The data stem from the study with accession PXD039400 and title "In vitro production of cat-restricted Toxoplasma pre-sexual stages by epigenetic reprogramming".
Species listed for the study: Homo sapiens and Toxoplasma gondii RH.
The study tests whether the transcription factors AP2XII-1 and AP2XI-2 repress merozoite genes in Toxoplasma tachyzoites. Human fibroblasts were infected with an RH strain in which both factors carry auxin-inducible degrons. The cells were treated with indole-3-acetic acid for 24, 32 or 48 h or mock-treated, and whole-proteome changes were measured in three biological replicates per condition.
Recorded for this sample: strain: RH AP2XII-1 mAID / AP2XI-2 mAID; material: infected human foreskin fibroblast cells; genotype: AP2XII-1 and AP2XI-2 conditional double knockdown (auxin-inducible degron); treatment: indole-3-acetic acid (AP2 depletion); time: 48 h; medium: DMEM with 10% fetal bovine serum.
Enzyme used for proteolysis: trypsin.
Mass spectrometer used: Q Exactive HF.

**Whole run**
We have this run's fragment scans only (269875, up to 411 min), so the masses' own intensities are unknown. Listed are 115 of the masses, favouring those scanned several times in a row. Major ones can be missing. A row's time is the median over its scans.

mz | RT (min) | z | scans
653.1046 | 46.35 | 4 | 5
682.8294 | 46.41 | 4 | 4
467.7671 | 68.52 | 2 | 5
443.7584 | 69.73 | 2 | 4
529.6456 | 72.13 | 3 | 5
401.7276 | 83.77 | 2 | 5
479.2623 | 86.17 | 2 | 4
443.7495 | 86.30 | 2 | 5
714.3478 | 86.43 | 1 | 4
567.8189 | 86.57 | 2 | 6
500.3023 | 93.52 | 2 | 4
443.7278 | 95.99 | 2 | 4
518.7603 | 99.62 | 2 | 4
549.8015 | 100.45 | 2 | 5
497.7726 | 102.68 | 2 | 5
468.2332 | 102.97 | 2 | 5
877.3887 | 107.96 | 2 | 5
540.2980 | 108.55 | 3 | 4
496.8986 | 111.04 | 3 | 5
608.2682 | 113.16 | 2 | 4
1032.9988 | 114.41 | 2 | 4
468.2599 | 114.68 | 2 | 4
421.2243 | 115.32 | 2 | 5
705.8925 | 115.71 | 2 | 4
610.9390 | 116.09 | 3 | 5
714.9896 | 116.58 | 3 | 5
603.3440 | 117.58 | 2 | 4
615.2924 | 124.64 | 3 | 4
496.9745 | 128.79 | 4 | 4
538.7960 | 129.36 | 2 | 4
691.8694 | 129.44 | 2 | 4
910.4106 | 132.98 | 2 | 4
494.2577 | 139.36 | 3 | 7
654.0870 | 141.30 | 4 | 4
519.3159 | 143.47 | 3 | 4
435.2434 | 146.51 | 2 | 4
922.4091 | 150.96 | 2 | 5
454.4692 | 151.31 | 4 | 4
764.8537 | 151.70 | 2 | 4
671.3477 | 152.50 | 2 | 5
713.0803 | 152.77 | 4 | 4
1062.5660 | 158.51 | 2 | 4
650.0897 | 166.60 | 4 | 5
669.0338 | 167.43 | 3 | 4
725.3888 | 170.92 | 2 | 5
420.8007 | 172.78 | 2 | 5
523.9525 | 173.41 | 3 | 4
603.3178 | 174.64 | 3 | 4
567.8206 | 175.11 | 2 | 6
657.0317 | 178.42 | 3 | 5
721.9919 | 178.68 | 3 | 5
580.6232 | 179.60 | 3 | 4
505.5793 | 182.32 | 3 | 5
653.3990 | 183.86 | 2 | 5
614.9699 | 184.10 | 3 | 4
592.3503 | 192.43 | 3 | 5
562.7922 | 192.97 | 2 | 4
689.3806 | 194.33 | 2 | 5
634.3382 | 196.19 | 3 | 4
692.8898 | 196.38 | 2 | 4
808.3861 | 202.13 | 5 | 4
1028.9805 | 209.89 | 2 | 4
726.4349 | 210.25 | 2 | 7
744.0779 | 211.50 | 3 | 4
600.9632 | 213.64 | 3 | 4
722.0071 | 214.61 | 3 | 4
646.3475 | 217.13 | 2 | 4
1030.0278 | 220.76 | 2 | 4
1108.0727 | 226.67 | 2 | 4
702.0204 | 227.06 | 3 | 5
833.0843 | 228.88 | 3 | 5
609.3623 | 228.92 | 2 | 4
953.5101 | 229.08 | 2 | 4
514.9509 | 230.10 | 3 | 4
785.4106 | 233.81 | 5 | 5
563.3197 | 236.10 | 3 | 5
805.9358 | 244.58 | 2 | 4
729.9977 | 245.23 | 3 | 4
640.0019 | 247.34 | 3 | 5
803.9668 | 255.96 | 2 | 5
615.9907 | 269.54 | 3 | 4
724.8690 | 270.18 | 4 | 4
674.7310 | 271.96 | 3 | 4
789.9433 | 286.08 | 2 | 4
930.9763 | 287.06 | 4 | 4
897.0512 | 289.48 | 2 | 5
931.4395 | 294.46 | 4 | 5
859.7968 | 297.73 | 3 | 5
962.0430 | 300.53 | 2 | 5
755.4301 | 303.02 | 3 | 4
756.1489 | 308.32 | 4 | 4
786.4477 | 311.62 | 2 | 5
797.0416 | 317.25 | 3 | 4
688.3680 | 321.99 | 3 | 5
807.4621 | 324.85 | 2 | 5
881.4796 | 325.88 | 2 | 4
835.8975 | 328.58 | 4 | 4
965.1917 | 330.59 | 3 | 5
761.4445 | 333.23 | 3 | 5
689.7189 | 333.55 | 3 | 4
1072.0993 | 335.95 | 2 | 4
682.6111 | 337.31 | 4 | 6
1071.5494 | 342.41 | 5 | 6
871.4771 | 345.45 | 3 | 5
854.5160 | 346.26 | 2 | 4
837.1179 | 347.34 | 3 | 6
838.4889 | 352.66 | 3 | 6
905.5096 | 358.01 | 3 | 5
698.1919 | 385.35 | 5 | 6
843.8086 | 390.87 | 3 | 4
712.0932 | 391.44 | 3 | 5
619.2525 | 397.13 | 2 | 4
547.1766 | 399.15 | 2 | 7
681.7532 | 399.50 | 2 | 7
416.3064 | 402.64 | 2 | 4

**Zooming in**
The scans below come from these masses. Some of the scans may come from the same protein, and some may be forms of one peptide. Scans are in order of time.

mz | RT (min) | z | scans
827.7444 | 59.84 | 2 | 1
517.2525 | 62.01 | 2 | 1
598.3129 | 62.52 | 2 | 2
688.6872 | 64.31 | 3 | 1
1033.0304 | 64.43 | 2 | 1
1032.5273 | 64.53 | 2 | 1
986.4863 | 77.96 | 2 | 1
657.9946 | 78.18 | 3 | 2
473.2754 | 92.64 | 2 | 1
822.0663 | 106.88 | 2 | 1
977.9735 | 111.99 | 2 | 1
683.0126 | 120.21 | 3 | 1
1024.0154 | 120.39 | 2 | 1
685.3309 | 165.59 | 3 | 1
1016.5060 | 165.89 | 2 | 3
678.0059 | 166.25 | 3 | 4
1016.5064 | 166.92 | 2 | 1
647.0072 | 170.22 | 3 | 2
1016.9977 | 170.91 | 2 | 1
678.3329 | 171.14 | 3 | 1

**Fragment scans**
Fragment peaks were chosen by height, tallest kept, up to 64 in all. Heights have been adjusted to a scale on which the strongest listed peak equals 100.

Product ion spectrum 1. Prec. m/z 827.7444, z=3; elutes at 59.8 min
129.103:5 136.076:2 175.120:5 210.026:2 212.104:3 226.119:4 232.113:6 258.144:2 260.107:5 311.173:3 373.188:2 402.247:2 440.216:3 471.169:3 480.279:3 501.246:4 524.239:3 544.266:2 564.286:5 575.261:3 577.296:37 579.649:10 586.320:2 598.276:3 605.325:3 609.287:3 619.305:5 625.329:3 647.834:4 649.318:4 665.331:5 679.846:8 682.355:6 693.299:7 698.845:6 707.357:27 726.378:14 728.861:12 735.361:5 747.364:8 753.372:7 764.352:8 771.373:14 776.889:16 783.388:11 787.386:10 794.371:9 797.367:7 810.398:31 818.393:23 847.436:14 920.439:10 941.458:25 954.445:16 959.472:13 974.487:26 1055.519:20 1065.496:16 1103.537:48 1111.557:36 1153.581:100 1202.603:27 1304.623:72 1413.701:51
Ranked matches:
1) C[+57.0215]VIQVAAYGSKPAAEAATEKEC[+57.0215]K 90%
Protein: SAG-related sequence SRS48K (TGRH88_038640, A0A7J6JZ04, Toxoplasma gondii)
Fragment ions:
y1-H2O	129.103
imm. Y	136.076
a2	232.113
b2	260.107
b3	373.188
int(PAAEA)	440.216
b4	501.246
y9-H2O²⁺	524.239
y4	564.286
y6	794.371
y18²⁺	941.458
b19²⁺	959.472
y9	1065.496
y21²⁺	1111.557
y12	1304.623

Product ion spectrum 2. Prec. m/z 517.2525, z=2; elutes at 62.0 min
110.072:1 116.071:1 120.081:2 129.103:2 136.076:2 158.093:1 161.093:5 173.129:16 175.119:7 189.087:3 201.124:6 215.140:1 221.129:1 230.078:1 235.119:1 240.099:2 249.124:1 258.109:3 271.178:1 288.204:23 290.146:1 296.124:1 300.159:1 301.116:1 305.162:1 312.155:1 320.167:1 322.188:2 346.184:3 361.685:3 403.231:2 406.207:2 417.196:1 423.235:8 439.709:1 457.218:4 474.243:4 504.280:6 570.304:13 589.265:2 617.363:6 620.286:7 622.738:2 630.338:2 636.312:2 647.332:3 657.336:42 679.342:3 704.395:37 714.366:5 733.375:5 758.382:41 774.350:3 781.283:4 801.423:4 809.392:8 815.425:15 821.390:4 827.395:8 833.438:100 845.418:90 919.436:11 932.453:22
Ranked matches:
1) TSSTSFTFR 99%
Protein: SAG-related sequence SRS48K (TGRH88_038640, A0A7J6JZ04, Toxoplasma gondii)
Fragment ions:
imm. F	120.081
y1-NH3	158.093
a2	161.093
y1	175.119
b2	189.087
int(FT-CO)	221.129
int(FT)	249.124
b3-H2O	258.109
y2-NH3	305.162
y5-H2O²⁺	320.167
y2	322.188
y3-NH3	406.207
y3	423.235
y4	570.304
y5	657.336
y6	758.382
y7	845.418
y8	932.453

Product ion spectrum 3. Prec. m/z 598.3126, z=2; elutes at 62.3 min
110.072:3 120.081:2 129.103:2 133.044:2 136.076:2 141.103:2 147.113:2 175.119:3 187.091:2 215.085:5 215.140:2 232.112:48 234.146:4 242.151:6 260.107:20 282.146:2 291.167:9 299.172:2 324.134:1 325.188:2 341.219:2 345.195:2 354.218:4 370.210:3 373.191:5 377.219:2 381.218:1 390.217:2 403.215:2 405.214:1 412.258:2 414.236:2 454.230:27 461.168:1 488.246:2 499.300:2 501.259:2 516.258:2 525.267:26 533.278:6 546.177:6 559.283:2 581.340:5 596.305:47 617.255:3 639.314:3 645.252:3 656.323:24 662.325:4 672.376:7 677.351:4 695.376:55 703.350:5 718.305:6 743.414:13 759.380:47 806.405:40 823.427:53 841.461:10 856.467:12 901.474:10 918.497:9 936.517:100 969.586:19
Ranked matches:
1) C[+57.0215]VIQVAAYGSK 99%
Protein: SAG-related sequence SRS48K (TGRH88_038640, A0A7J6JZ04, Toxoplasma gondii)
Fragment ions:
y1-H2O	129.103
a1	133.044
imm. Y	136.076
y1	147.113
a2	232.112
y2	234.146
int(IQ)	242.151
b2	260.107
y3	291.167
int(QVA)	299.172
int(VIQ)	341.219
a3	345.195
int(QVAA)	370.210
b3	373.191
y8-H2O²⁺	403.215
int(VAAY)	405.214
int(IQVA)	412.258
y4	454.230
y5	525.267
y6	596.305
y7	695.376
y8-NH3	806.405
y8	823.427
y9	936.517

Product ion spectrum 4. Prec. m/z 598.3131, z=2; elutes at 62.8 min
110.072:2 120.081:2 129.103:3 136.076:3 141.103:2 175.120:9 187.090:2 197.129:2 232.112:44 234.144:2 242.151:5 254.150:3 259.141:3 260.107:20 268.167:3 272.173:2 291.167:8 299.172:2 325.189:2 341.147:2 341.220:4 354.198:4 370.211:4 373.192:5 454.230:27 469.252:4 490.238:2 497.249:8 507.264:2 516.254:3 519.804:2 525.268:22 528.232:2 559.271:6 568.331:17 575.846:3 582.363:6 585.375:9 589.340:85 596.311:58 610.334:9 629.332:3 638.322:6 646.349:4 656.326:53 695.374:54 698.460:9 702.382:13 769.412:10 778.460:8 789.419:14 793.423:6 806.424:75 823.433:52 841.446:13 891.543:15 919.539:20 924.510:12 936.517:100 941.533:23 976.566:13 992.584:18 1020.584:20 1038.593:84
The same precursor as scan 3. Shared peaks include scan 3's y2, y3, y4, y5, y6, y7, y8 and y9.
Ranked matches:
1) C[+57.0215]VIQVAAYGSK 99%
Protein: SAG-related sequence SRS48K (TGRH88_038640, A0A7J6JZ04, Toxoplasma gondii)
Fragment ions:
y1-H2O	129.103
imm. Y	136.076
a2	232.112
y2	234.144
int(VAA)	242.151
b2	260.107
y3	291.167
int(QVA)	299.172
int(VIQ)	341.220
int(QVAA)	370.211
b3	373.192
y4	454.230
y5	525.268
y6	596.311
y7	695.374
y8	823.433
y9	936.517

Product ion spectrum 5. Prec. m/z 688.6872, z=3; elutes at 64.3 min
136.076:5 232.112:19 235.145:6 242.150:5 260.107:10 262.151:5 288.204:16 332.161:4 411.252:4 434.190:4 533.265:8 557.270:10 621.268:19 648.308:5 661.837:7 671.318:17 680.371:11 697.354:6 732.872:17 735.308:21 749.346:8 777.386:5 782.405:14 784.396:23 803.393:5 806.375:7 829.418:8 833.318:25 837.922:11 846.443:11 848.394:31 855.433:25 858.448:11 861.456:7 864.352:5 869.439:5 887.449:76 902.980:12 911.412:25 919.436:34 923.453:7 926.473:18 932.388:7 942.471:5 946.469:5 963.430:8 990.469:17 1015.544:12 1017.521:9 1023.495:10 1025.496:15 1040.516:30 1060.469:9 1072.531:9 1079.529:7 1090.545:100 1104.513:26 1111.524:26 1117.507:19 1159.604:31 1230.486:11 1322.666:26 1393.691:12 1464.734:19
Relative to scan 1, the neutral mass is about 417.17 Da lighter. Recurring here: that scan's b2. Moved by the same mass, divided by the ion's charge: that scan's y12 to 887.449 (y9 here), y18²⁺ to 732.872 (y15²⁺ here), y21²⁺ to 902.980 (y18²⁺ here).
Ranked matches:
1) C[+57.0215]VIQVAAYGSKPAAEAATEK 99%
Protein: SAG-related sequence SRS48K (TGRH88_038640, A0A7J6JZ04, Toxoplasma gondii)
Fragment ions:
imm. Y	136.076
a2	232.112
int(VAA)	242.150
b2	260.107
y13²⁺	661.837
y14²⁺	697.354
y15²⁺	732.872
y16²⁺	782.405
y17-NH3²⁺	837.922
y17²⁺	846.443
y9-H2O	869.439
y9	887.449
y18²⁺	902.980
y10	1015.544
y12	1159.604
y13	1322.666
y14	1393.691
y15	1464.734

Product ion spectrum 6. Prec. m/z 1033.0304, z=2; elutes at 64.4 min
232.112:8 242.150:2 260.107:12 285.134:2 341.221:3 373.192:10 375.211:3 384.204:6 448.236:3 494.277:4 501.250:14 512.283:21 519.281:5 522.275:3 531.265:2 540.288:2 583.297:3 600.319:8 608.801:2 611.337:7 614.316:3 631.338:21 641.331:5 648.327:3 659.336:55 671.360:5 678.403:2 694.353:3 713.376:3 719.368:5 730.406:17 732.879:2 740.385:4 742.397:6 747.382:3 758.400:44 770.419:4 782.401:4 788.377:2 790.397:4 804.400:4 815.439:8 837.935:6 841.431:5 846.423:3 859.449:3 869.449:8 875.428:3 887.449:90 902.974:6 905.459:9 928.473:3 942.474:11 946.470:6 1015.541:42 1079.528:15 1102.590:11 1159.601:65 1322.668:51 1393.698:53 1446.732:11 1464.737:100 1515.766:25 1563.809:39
Ranked matches:
1) C[+57.0215]VIQVAAYGSKPAAEAATEK picked at isotope +1 99%
Protein: SAG-related sequence SRS48K (TGRH88_038640, A0A7J6JZ04, Toxoplasma gondii)
Fragment ions:
a2	232.112
int(IQ)	242.150
b2	260.107
int(VIQ)	341.221
b3	373.192
y4	448.236
b4	501.250
y5	519.281
b5-NH3	583.297
b5	600.319
y6	648.327
b6	671.360
y7	719.368
y15²⁺	732.879
b7	742.397
y16²⁺	782.401
y8	790.397
y17-NH3²⁺	837.935
y17²⁺	846.423
y9-H2O	869.449
y9	887.449
y18²⁺	902.974
b8	905.459
y10	1015.541
y11	1102.590
y12	1159.601
y13	1322.668
y14	1393.698
y15-H2O	1446.732
y15	1464.737
y16	1563.809

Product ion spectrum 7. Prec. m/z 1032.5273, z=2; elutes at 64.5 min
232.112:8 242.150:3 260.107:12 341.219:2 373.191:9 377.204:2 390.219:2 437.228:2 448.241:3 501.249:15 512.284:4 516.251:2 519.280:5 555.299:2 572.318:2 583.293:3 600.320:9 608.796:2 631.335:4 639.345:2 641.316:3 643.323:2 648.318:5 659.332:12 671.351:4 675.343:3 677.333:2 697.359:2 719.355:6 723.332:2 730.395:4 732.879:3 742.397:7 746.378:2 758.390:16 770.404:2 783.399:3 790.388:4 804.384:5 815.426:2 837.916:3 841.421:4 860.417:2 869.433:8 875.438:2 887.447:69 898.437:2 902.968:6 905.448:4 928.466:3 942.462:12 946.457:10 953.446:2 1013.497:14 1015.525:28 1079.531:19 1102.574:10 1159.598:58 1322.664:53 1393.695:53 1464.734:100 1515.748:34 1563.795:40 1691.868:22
The same neutral mass as scan 5, in a different charge state and at about the same time. Recurring here: that scan's y10, y12, y13, y14, y14²⁺, y15, y15²⁺ and y18²⁺.
Ranked matches:
1) C[+57.0215]VIQVAAYGSKPAAEAATEK 99%
Protein: SAG-related sequence SRS48K (TGRH88_038640, A0A7J6JZ04, Toxoplasma gondii)
Fragment ions:
a2	232.112
int(IQ)	242.150
b2	260.107
int(VIQ)	341.219
b3	373.191
y3	377.204
y4	448.241
b4	501.249
y5	519.280
b5-NH3	583.293
b5	600.320
y6	648.318
b6	671.351
y14²⁺	697.359
y7	719.355
y15²⁺	732.879
b7	742.397
y8	790.388
y17-NH3²⁺	837.916
y9-H2O	869.433
y9	887.447
y18²⁺	902.968
b8	905.448
y10	1015.525
y11	1102.574
y12	1159.598
y13	1322.664
y14	1393.695
y15	1464.734
y16	1563.795
y17	1691.868

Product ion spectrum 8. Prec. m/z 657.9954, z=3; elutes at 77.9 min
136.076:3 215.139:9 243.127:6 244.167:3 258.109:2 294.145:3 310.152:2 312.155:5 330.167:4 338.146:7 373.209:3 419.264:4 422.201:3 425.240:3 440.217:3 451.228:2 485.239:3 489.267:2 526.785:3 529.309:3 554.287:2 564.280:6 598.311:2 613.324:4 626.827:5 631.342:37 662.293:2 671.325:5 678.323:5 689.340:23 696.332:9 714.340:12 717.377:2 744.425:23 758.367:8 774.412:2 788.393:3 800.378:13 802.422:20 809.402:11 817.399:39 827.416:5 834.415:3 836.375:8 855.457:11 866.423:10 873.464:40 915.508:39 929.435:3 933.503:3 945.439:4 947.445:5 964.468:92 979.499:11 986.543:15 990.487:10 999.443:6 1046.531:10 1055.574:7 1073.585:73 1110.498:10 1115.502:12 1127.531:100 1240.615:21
Ranked matches:
1) QNLTSSTLYFQC[+57.0215]RPEK 99%
Protein: SAG-related sequence SRS48K (TGRH88_038640, A0A7J6JZ04, Toxoplasma gondii)
Fragment ions:
imm. Y	136.076
int(LT)	215.139
y3	373.209
b4-NH3	440.217
y4	529.309
y5	689.340
b7-H2O	714.340
y12²⁺	758.367
b13²⁺	800.378
y6	817.399
y7-NH3	947.445
y7	964.468
b9-H2O	990.487
y8-NH3	1110.498
y8	1127.531
y9	1240.615

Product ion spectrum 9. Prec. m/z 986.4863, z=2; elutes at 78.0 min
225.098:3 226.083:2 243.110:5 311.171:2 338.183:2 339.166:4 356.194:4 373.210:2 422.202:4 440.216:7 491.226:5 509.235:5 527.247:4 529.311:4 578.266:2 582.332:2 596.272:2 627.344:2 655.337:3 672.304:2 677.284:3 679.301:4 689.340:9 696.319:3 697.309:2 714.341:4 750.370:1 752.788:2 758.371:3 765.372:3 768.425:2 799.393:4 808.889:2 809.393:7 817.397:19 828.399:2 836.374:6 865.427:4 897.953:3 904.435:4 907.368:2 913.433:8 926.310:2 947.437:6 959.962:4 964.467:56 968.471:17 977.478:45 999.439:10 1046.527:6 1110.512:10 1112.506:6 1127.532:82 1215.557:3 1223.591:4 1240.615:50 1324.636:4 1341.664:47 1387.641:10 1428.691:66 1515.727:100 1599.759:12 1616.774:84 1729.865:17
The same neutral mass as scan 8, in a different charge state and at about the same time. Shared peaks include scan 8's y3, y4, y5, y6, y7, y8, y9 and y12²⁺.
Ranked matches:
1) QNLTSSTLYFQC[+57.0215]RPEK 99%
Protein: SAG-related sequence SRS48K (TGRH88_038640, A0A7J6JZ04, Toxoplasma gondii)
Fragment ions:
b2-H2O	225.098
b2-NH3	226.083
b2	243.110
b3-H2O	338.183
b3-NH3	339.166
b3	356.194
y3	373.210
b4-NH3	440.216
b5-NH3	527.247
y4	529.311
y5	689.340
b7-H2O	714.341
y12²⁺	758.371
y6-H2O	799.393
y13²⁺	808.889
y6	817.397
y14²⁺	865.427
b15-H2O²⁺	904.435
b15²⁺	913.433
y7-NH3	947.437
y7	964.467
prec-H2O²⁺	977.478
y8-NH3	1110.512
y8	1127.532
y9-NH3	1223.591
y9	1240.615
y10-NH3	1324.636
y10	1341.664
y11	1428.691
y12	1515.727
b13	1599.759
y13	1616.774
y14	1729.865

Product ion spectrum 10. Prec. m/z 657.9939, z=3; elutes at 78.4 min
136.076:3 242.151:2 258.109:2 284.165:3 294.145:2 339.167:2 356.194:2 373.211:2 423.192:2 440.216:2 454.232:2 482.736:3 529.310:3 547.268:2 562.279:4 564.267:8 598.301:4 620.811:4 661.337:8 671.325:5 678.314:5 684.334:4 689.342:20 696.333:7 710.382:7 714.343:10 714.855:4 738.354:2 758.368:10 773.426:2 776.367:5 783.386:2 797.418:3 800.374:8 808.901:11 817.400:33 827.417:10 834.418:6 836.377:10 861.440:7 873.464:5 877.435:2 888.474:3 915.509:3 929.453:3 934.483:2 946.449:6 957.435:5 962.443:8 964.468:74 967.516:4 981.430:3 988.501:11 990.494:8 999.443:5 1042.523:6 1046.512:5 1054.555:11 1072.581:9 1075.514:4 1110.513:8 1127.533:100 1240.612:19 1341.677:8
Same neutral mass as scan 9, in a different charge state and at about the same time. The peaks in common include that scan's y5, y6, y7, y8, y9, y10, y12²⁺ and y13²⁺.
Ranked matches:
1) QNLTSSTLYFQC[+57.0215]RPEK 98%
Protein: SAG-related sequence SRS48K (TGRH88_038640, A0A7J6JZ04, Toxoplasma gondii)
Fragment ions:
imm. Y	136.076
b3-NH3	339.167
b3	356.194
y3	373.211
b4-NH3	440.216
y7²⁺	482.736
y4	529.310
y8²⁺	564.267
y9²⁺	620.811
y10²⁺	671.325
y5	689.342
b7-H2O	714.343
y11²⁺	714.855
y12²⁺	758.368
b13²⁺	800.374
y13²⁺	808.901
y6	817.400
b8-H2O	827.417
y7-H2O	946.449
y7	964.468
b9-H2O	990.494
y8-NH3	1110.513
y8	1127.533
y9	1240.612
y10	1341.677

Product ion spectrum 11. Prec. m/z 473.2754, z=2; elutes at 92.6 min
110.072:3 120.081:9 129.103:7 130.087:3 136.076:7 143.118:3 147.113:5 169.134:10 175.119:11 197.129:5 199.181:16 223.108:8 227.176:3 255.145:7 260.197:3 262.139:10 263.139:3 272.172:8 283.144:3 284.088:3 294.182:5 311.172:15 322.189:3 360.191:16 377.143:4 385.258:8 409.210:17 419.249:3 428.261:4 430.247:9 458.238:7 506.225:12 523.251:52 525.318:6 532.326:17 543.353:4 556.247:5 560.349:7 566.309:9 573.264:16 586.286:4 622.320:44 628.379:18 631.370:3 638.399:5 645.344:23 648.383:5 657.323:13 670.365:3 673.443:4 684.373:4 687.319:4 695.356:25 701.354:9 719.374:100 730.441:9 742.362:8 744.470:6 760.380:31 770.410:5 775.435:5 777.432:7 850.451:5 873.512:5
Ranked matches:
1) LLPVNFDK 99%
Protein: SAG-related sequence SRS48K (TGRH88_038640, A0A7J6JZ04, Toxoplasma gondii)
Fragment ions:
imm. F	120.081
y1-H2O	129.103
y1-NH3	130.087
y1	147.113
int(PV-CO)	169.134
int(PV)	197.129
a2	199.181
b2	227.176
y2	262.139
int(PVN)	311.172
y6²⁺	360.191
int(NFD)	377.143
y3	409.210
int(PVNF)	458.238
y4-NH3	506.225
y4	523.251
int(PVNFD)	573.264
y5	622.320
y6	719.374

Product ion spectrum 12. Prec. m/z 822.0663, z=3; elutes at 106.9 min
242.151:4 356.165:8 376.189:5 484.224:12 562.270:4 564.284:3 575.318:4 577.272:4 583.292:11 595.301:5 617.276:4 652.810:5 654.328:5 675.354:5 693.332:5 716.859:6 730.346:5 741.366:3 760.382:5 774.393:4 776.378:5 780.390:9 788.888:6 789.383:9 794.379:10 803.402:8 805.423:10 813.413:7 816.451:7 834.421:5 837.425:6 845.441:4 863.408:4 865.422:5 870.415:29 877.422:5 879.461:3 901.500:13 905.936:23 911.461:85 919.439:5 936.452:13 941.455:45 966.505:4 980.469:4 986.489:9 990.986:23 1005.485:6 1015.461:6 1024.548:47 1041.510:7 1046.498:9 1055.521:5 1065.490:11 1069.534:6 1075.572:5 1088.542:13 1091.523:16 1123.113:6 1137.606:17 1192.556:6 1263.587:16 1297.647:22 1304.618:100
Against scan 1, the neutral mass is about 17.03 Da lighter. Recurring here: scan 1's y4, y6, y9, y12 and y18²⁺. Shifted by that mass: scan 1's b4 to 484.224.
Ranked matches:
1) C[+57.0215]VIQ[-17.0265]VAAYGSKPAAEAATEKEC[+57.0215]K 70%
Protein: SAG-related sequence SRS48K (TGRH88_038640, A0A7J6JZ04, Toxoplasma gondii), if the peptide is right
Fragment ions:
int(VAA)	242.151
b4	484.224
y4	564.284
b5	583.292
y12²⁺	652.810
b6	654.328
y5	693.332
y13²⁺	716.859
y14²⁺	760.382
y15²⁺	788.888
y15²⁺ M+1	789.383
y6	794.379
y7	865.422
y16²⁺	870.415
b18-H2O²⁺	877.422
y17²⁺	905.936
y8	936.452
y18²⁺	941.455
y19²⁺	990.986
b10-NH3	1015.461
y20²⁺	1046.498
y9	1065.490
y12	1304.618

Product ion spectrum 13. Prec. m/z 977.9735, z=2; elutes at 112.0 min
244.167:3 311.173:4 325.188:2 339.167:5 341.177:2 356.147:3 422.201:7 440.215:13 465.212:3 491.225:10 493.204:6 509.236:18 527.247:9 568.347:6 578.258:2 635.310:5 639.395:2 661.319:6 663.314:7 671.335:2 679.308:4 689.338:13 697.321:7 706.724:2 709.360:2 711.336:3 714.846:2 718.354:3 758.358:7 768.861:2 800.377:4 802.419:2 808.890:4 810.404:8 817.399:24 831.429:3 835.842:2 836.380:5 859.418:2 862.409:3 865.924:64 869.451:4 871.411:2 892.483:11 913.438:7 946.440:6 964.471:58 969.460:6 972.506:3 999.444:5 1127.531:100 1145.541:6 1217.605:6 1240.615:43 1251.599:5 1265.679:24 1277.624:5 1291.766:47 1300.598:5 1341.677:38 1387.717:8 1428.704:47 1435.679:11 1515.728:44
Against scan 9, this peptide measures about 17.03 Da lighter. Shared peaks include scan 9's y7, y8, y9, y10, y11, y12, y12²⁺ and y13²⁺. Moved by the same mass: that scan's b3 to 339.167.
Ranked matches:
1) [-17.0265]-QNLTSSTLYFQC[+57.0215]RPEK 98%
Protein: SAG-related sequence SRS48K (TGRH88_038640, A0A7J6JZ04, Toxoplasma gondii)
Fragment ions:
a3	311.173
b3	339.167
b4-H2O	422.201
b4	440.215
b5-H2O	509.236
b5	527.247
y10²⁺	671.335
y5	689.338
b7-H2O	697.321
y11²⁺	714.846
y12²⁺	758.358
y6-NH3	800.377
y13²⁺	808.890
b8-H2O	810.404
y6	817.399
y15-H2O²⁺	913.438
y7	964.471
prec-NH3²⁺	969.460
y8	1127.531
y9	1240.615
y10	1341.677
y11	1428.704
y12	1515.728

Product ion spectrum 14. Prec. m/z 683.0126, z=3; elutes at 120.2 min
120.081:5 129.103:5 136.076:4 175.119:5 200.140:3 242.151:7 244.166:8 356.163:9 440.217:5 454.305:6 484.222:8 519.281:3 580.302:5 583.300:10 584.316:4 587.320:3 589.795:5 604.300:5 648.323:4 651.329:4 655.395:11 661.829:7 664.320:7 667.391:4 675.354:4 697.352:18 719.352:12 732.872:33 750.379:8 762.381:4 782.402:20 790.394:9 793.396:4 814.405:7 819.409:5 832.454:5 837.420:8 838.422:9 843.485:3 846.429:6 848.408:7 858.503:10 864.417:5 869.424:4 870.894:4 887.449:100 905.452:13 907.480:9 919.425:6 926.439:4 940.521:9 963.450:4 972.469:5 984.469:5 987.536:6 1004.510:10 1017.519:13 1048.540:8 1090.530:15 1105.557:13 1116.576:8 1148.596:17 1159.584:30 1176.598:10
Against scan 5, this peptide measures about 17.02 Da lighter. Shared peaks include that scan's y9, y12, y13²⁺, y14²⁺, y15²⁺, y16²⁺ and y17²⁺.
Ranked matches:
1) C[+39.9949]VIQVAAYGSKPAAEAATEK 70%
Protein: SAG-related sequence SRS48K (TGRH88_038640, A0A7J6JZ04, Toxoplasma gondii), if the peptide is right
Fragment ions:
y1-H2O	129.103
imm. Y	136.076
int(IQ)	242.151
b3	356.163
int(PAAEA)	440.217
b4	484.222
y5	519.281
y12²⁺	580.302
b5	583.300
y6	648.323
y13²⁺	661.829
y14²⁺	697.352
y7	719.352
y15²⁺	732.872
y16²⁺	782.402
y8	790.394
y17-H2O²⁺	837.420
y17²⁺	846.429
y9-H2O	869.424
y9	887.449
y12	1159.584

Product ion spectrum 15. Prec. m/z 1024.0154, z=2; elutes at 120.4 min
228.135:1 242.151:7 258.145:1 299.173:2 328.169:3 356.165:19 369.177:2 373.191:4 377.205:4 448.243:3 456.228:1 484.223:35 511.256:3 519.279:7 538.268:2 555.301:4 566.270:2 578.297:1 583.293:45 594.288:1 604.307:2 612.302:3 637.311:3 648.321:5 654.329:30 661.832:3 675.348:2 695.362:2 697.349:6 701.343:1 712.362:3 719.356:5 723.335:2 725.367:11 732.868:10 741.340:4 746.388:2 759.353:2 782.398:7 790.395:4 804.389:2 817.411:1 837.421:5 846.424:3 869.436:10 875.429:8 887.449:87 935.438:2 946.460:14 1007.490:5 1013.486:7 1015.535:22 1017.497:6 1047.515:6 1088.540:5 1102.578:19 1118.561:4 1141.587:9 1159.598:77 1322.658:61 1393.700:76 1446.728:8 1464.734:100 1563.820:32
Compared with scan 5, the neutral mass is about 17.02 Da lighter. Recurring here: scan 5's y13, y13²⁺, y14, y14²⁺, y15, y15²⁺, y16²⁺ and y17²⁺.
Ranked matches:
1) C[+39.9949]VIQVAAYGSKPAAEAATEK 70%
Protein: SAG-related sequence SRS48K (TGRH88_038640, A0A7J6JZ04, Toxoplasma gondii), if the peptide is right
Fragment ions:
int(QV)	228.135
int(IQ)	242.151
y2-H2O	258.145
int(QVA)	299.173
a3	328.169
b3	356.165
int(PAAE)	369.177
y3	377.205
y4	448.243
a4	456.228
b4	484.223
int(PAAEAA)	511.256
y5	519.279
a5	555.301
b5-NH3	566.270
b5	583.293
b6-NH3	637.311
y6	648.321
b6	654.329
y13²⁺	661.832
y14²⁺	697.349
y7-H2O	701.343
y7	719.356
b7	725.367
y15²⁺	732.868
y16²⁺	782.398
y8	790.395
y17-H2O²⁺	837.421
y17²⁺	846.424
y9-H2O	869.436
y9	887.449
y10	1015.535
y11	1102.578
y12-H2O	1141.587
y12	1159.598
y13	1322.658
y14	1393.700
y15-H2O	1446.728
y15	1464.734
y16	1563.820

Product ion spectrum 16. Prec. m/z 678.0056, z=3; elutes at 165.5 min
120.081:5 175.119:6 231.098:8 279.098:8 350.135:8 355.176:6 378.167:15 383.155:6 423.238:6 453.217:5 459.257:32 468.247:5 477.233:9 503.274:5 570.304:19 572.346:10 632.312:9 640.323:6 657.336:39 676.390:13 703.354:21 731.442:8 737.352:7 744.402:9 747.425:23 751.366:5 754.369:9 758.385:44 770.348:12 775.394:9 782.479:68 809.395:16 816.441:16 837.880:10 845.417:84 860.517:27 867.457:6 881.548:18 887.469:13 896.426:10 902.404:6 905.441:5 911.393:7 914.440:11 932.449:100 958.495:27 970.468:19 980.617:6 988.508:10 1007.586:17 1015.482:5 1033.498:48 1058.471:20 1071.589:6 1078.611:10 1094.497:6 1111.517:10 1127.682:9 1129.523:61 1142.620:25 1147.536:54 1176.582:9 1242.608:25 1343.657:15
Compared with scan 2, the neutral mass is about 998.50 Da heavier. Recurring here: scan 2's y1, y3, y4, y5, y6, y7 and y8.
Ranked matches:
1) LNDGLSATLNTSSTSFTFR 99%
Protein: SAG-related sequence SRS48K (TGRH88_038640, A0A7J6JZ04, Toxoplasma gondii)
Fragment ions:
imm. F	120.081
y1	175.119
b4-NH3	383.155
y3	423.238
y4	570.304
y5	657.336
y14-H2O²⁺	751.366
b8-H2O	754.369
y6	758.385
y7	845.417
b9-H2O	867.457
y8-H2O	914.440
y8	932.449
y9-H2O	1015.482
y9	1033.498
y10-H2O	1129.523
y10	1147.536
y11-H2O	1242.608
y12-H2O	1343.657

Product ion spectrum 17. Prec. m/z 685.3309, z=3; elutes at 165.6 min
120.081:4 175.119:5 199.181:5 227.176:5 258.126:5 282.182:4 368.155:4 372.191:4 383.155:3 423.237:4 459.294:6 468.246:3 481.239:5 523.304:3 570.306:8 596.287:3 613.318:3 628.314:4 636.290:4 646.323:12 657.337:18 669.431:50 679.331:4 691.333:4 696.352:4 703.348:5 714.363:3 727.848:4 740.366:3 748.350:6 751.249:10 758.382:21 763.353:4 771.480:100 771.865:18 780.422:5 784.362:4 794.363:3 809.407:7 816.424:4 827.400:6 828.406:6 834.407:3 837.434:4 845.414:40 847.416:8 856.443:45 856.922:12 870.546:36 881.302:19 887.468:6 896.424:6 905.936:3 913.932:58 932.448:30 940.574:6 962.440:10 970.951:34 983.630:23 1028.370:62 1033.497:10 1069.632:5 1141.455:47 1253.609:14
Relative to scan 16, this peptide measures about 21.98 Da heavier. Shared peaks include scan 16's y1, y3, y4, y5, y6, y7, y8 and y9.
Ranked matches:
1) LNDGLSATLNTSSTSFTFR and a sodium ion in place of a proton (+21.982 Da), position not fixed by the fragments 90%
Protein: SAG-related sequence SRS48K (TGRH88_038640, A0A7J6JZ04, Toxoplasma gondii)
Fragment ions:
imm. F	120.081
y1	175.119
y3	423.237
y4	570.306
y5	657.337
prec-H2O³⁺	679.331
y6-H2O	740.366
y6	758.382
b8	794.363
y7-H2O	827.400
y7-H2O M+1	828.406
y7	845.414
y17²⁺	913.932
y8	932.448
y18-NH3²⁺	962.440
y18²⁺	970.951
y9	1033.497

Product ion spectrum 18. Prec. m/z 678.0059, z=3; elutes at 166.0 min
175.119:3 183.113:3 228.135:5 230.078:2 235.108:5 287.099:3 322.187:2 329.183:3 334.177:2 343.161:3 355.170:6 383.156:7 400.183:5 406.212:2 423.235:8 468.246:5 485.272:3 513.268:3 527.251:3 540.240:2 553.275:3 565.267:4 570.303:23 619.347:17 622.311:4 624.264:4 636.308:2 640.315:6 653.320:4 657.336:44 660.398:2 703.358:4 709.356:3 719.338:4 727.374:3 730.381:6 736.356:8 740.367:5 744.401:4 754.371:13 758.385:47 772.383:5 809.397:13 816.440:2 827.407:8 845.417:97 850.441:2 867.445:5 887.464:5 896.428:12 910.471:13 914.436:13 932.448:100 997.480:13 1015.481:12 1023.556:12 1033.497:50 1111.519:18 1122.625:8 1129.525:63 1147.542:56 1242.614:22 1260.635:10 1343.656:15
The same precursor as scan 16. Recurring here: that scan's y3, y4, y5, y6, y7, y8, y9 and y10.
Ranked matches:
1) LNDGLSATLNTSSTSFTFR 99%
Protein: SAG-related sequence SRS48K (TGRH88_038640, A0A7J6JZ04, Toxoplasma gondii)
Fragment ions:
y1	175.119
b2	228.135
int(ND)	230.078
int(SF)	235.108
int(NDG)	287.099
y2	322.187
int(TLN)	329.183
b3	343.161
b4-NH3	383.156
b4	400.183
y3-NH3	406.212
y3	423.235
a5	485.272
b5	513.268
y4-NH3	553.275
y10-H2O²⁺	565.267
y4	570.303
y5-NH3	640.315
b7-H2O	653.320
y5	657.336
y6-H2O	740.367
b8-H2O	754.371
y6	758.385
b8	772.383
y7-H2O	827.407
y7	845.417
y8-H2O	914.436
y8	932.448
y9-H2O	1015.481
y9	1033.497
y10-H2O	1129.525
y10	1147.542
y11-H2O	1242.614
y11	1260.635
y12-H2O	1343.656

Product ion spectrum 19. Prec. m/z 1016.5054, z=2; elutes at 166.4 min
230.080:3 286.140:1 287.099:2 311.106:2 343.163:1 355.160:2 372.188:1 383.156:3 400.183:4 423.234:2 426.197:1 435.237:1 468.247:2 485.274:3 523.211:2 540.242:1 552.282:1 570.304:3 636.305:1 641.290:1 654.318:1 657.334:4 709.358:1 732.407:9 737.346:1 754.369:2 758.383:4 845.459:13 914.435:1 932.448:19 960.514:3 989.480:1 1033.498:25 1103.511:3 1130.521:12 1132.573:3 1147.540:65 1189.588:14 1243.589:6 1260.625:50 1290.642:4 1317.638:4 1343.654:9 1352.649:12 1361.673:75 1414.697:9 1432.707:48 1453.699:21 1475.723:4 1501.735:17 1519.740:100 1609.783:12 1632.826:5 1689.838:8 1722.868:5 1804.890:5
Same neutral mass as scan 18, at another charge and at about the same time. Recurring here: that scan's y3, y4, y5, y6, y8, y9, y10 and y11.
Ranked matches:
1) LNDGLSATLNTSSTSFTFR 99%
Protein: SAG-related sequence SRS48K (TGRH88_038640, A0A7J6JZ04, Toxoplasma gondii)
Fragment ions:
int(DGL)	286.140
int(NDG)	287.099
b3	343.163
a4	372.188
b4-NH3	383.156
b4	400.183
y3	423.234
y4	570.304
y5	657.334
b8-H2O	754.369
y6	758.383
y8-H2O	914.435
y8	932.448
y9	1033.498
y10-NH3	1130.521
y10	1147.540
y11-NH3	1243.589
y11	1260.625
y12-H2O	1343.654
y12	1361.673
y13-H2O	1414.697
y13	1432.707
y14-H2O	1501.735
y14	1519.740
b16	1609.783
y15	1632.826
y16	1689.838
y17	1804.890

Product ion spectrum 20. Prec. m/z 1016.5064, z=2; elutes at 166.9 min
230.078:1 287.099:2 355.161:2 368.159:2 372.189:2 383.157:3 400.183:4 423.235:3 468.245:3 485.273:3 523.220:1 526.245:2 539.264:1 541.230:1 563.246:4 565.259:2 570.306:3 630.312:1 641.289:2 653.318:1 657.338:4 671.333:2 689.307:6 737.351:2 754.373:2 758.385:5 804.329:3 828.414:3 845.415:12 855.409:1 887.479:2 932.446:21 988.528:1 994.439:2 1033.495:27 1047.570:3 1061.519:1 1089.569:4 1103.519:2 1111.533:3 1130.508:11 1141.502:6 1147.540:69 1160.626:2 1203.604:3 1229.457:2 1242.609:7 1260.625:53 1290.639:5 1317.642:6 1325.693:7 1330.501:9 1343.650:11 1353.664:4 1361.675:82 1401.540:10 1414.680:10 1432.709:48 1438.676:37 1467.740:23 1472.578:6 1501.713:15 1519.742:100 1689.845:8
The same precursor as scan 19. Recurring here: scan 19's y8, y9, y10, y11, y12, y13, y14 and y16.
Ranked matches:
1) LNDGLSATLNTSSTSFTFR 99%
Protein: SAG-related sequence SRS48K (TGRH88_038640, A0A7J6JZ04, Toxoplasma gondii)
Fragment ions:
int(ND)	230.078
int(NDG)	287.099
a4	372.189
b4-NH3	383.157
b4	400.183
y3	423.235
y4	570.306
y5	657.338
b7	671.333
b8-H2O	754.373
y6	758.385
y7	845.415
y8	932.446
y9	1033.495
y10-NH3	1130.508
y10	1147.540
y11-H2O	1242.609
y11	1260.625
y12-H2O	1343.650
y12	1361.675
y13	1432.709
y14	1519.742
y16	1689.845

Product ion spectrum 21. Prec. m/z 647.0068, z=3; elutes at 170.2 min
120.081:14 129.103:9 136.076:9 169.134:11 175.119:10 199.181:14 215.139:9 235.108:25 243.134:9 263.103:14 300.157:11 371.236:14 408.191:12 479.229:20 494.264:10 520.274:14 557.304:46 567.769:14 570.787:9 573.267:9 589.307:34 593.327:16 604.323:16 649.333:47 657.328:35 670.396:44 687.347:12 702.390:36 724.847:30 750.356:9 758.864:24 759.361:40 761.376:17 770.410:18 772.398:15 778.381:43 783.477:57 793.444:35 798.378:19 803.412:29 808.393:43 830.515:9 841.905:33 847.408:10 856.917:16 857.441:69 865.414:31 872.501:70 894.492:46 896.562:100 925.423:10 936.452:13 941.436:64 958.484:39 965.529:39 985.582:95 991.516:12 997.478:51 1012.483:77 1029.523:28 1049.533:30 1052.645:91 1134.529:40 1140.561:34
Ranked matches:
1) LLPVNFDKAYEGLAC[+57.0215]TK 99%
Protein: SAG-related sequence SRS48K (TGRH88_038640, A0A7J6JZ04, Toxoplasma gondii)
Fragment ions:
imm. F	120.081
y1-H2O	129.103
imm. Y	136.076
a2	199.181
int(EGL)	300.157
y3	408.191
y4	479.229
y10²⁺	570.787
int(PVNFD)	573.267
y6	649.333
y13-NH3²⁺	750.356
y13²⁺	758.864
y13²⁺ M+1	759.361
y7	778.381
y14²⁺	808.393
y15²⁺	856.917
y8	941.436
y9	1012.483
y10	1140.561
Looks chimeric with: FC[+57.0215]LGLLSNVNR, 2+, precursor 646.84. Ions: y1 175.119, y5 589.307, y6 702.390, y8 872.501, y9 985.582

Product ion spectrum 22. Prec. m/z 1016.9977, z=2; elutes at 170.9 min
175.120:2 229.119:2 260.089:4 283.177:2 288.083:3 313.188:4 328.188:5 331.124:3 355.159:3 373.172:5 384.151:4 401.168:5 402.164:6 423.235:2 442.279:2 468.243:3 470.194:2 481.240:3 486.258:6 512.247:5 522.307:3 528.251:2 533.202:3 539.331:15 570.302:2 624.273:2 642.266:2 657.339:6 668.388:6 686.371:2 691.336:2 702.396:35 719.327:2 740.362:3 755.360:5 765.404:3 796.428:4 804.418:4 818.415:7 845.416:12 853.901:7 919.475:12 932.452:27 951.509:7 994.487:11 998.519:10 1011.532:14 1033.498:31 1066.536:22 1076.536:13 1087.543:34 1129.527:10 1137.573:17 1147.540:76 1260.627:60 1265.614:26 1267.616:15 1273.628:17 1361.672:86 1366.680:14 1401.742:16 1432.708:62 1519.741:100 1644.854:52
Relative to scan 20, this peptide measures about 0.98 Da heavier. Shared peaks include scan 20's y7, y8, y9, y10, y11, y12, y13 and y14. Moved by the same mass: scan 20's b4 to 401.168.
Ranked matches:
1) LN[+0.9840]DGLSATLNTSSTSFTFR 98%
Protein: SAG-related sequence SRS48K (TGRH88_038640, A0A7J6JZ04, Toxoplasma gondii)
Fragment ions:
y1	175.120
b2	229.119
int(N[+0.9840]DG)	288.083
a4	373.172
b4	401.168
y3	423.235
y4	570.302
y5	657.339
b8-H2O	755.360
y7	845.416
y8	932.452
y9	1033.498
y10-H2O	1129.527
y10	1147.540
y11	1260.627
y12	1361.672
y13	1432.708
y14	1519.741

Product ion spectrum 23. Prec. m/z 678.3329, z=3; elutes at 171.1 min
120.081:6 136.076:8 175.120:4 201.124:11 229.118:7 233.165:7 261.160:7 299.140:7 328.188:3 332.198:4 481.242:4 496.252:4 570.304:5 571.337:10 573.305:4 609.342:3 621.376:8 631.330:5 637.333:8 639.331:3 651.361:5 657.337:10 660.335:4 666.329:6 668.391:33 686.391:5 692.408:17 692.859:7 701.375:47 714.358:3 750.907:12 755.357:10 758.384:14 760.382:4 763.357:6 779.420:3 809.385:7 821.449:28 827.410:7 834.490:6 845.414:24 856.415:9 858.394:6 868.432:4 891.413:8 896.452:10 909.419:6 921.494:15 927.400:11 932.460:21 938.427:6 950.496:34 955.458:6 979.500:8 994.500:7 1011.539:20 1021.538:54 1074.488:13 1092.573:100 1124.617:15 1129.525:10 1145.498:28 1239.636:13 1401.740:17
Same neutral mass as scan 22, at another charge and at about the same time. Shared peaks include scan 22's b2, y1, y4, y5 and y7.
Ranked matches:
1) LN[+0.9840]DGLSATLNTSSTSFTFR 90%
Protein: SAG-related sequence SRS48K (TGRH88_038640, A0A7J6JZ04, Toxoplasma gondii)
Fragment ions:
imm. F	120.081
y1	175.120
a2	201.124
b2	229.118
y4	570.304
y5-H2O	639.331
y5	657.337
b8-H2O	755.357
y6	758.384
y14²⁺	760.382
y7-H2O	827.410
y7	845.414
y10-H2O	1129.525

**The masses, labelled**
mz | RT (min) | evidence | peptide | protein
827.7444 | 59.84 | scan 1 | C[+57.0215]VIQVAAYGSKPAAEAATEKEC[+57.0215]K | SAG-related sequence SRS48K (A0A7J6JZ04)
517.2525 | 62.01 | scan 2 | TSSTSFTFR | SAG-related sequence SRS48K (A0A7J6JZ04)
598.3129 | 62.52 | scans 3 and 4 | C[+57.0215]VIQVAAYGSK | SAG-related sequence SRS48K (A0A7J6JZ04)
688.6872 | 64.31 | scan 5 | C[+57.0215]VIQVAAYGSKPAAEAATEK | SAG-related sequence SRS48K (A0A7J6JZ04)
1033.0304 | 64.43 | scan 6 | C[+57.0215]VIQVAAYGSKPAAEAATEK picked at isotope +1 | SAG-related sequence SRS48K (A0A7J6JZ04)
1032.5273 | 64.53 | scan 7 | C[+57.0215]VIQVAAYGSKPAAEAATEK | SAG-related sequence SRS48K (A0A7J6JZ04)
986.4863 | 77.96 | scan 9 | QNLTSSTLYFQC[+57.0215]RPEK | SAG-related sequence SRS48K (A0A7J6JZ04)
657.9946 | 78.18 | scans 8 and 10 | QNLTSSTLYFQC[+57.0215]RPEK | SAG-related sequence SRS48K (A0A7J6JZ04)
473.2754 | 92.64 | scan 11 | LLPVNFDK | SAG-related sequence SRS48K (A0A7J6JZ04)
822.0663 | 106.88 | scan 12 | C[+57.0215]VIQ[-17.0265]VAAYGSKPAAEAATEKEC[+57.0215]K (uncertain) | SAG-related sequence SRS48K (A0A7J6JZ04), if the peptide is right
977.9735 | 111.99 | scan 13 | [-17.0265]-QNLTSSTLYFQC[+57.0215]RPEK | SAG-related sequence SRS48K (A0A7J6JZ04)
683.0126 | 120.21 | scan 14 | C[+39.9949]VIQVAAYGSKPAAEAATEK (uncertain) | SAG-related sequence SRS48K (A0A7J6JZ04), if the peptide is right
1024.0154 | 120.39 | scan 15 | C[+39.9949]VIQVAAYGSKPAAEAATEK (uncertain) | SAG-related sequence SRS48K (A0A7J6JZ04), if the peptide is right
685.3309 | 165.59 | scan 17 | LNDGLSATLNTSSTSFTFR + a sodium ion in place of a proton (+21.982 Da) (site open) | SAG-related sequence SRS48K (A0A7J6JZ04)
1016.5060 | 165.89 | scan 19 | LNDGLSATLNTSSTSFTFR | SAG-related sequence SRS48K (A0A7J6JZ04)
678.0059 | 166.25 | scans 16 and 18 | LNDGLSATLNTSSTSFTFR | SAG-related sequence SRS48K (A0A7J6JZ04)
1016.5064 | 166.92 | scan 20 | LNDGLSATLNTSSTSFTFR | SAG-related sequence SRS48K (A0A7J6JZ04)
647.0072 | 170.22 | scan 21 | LLPVNFDKAYEGLAC[+57.0215]TK | SAG-related sequence SRS48K (A0A7J6JZ04)
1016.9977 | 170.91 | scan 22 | LN[+0.9840]DGLSATLNTSSTSFTFR | SAG-related sequence SRS48K (A0A7J6JZ04)
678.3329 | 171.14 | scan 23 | LN[+0.9840]DGLSATLNTSSTSFTFR | SAG-related sequence SRS48K (A0A7J6JZ04)

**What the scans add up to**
- Scans 1, 2, 3, 4, 5, 6, 7, 8, 9, 10, 11, 13, 16, 17, 18, 19, 20, 21, 22 and 23: 8 peptides of SAG-related sequence SRS48K (TGRH88_038640, A0A7J6JZ04, Toxoplasma gondii). These scans cover residues 137-152, 173-214 and 221-237 of its 373 residues. Scans 12, 14 and 15 may belong here too.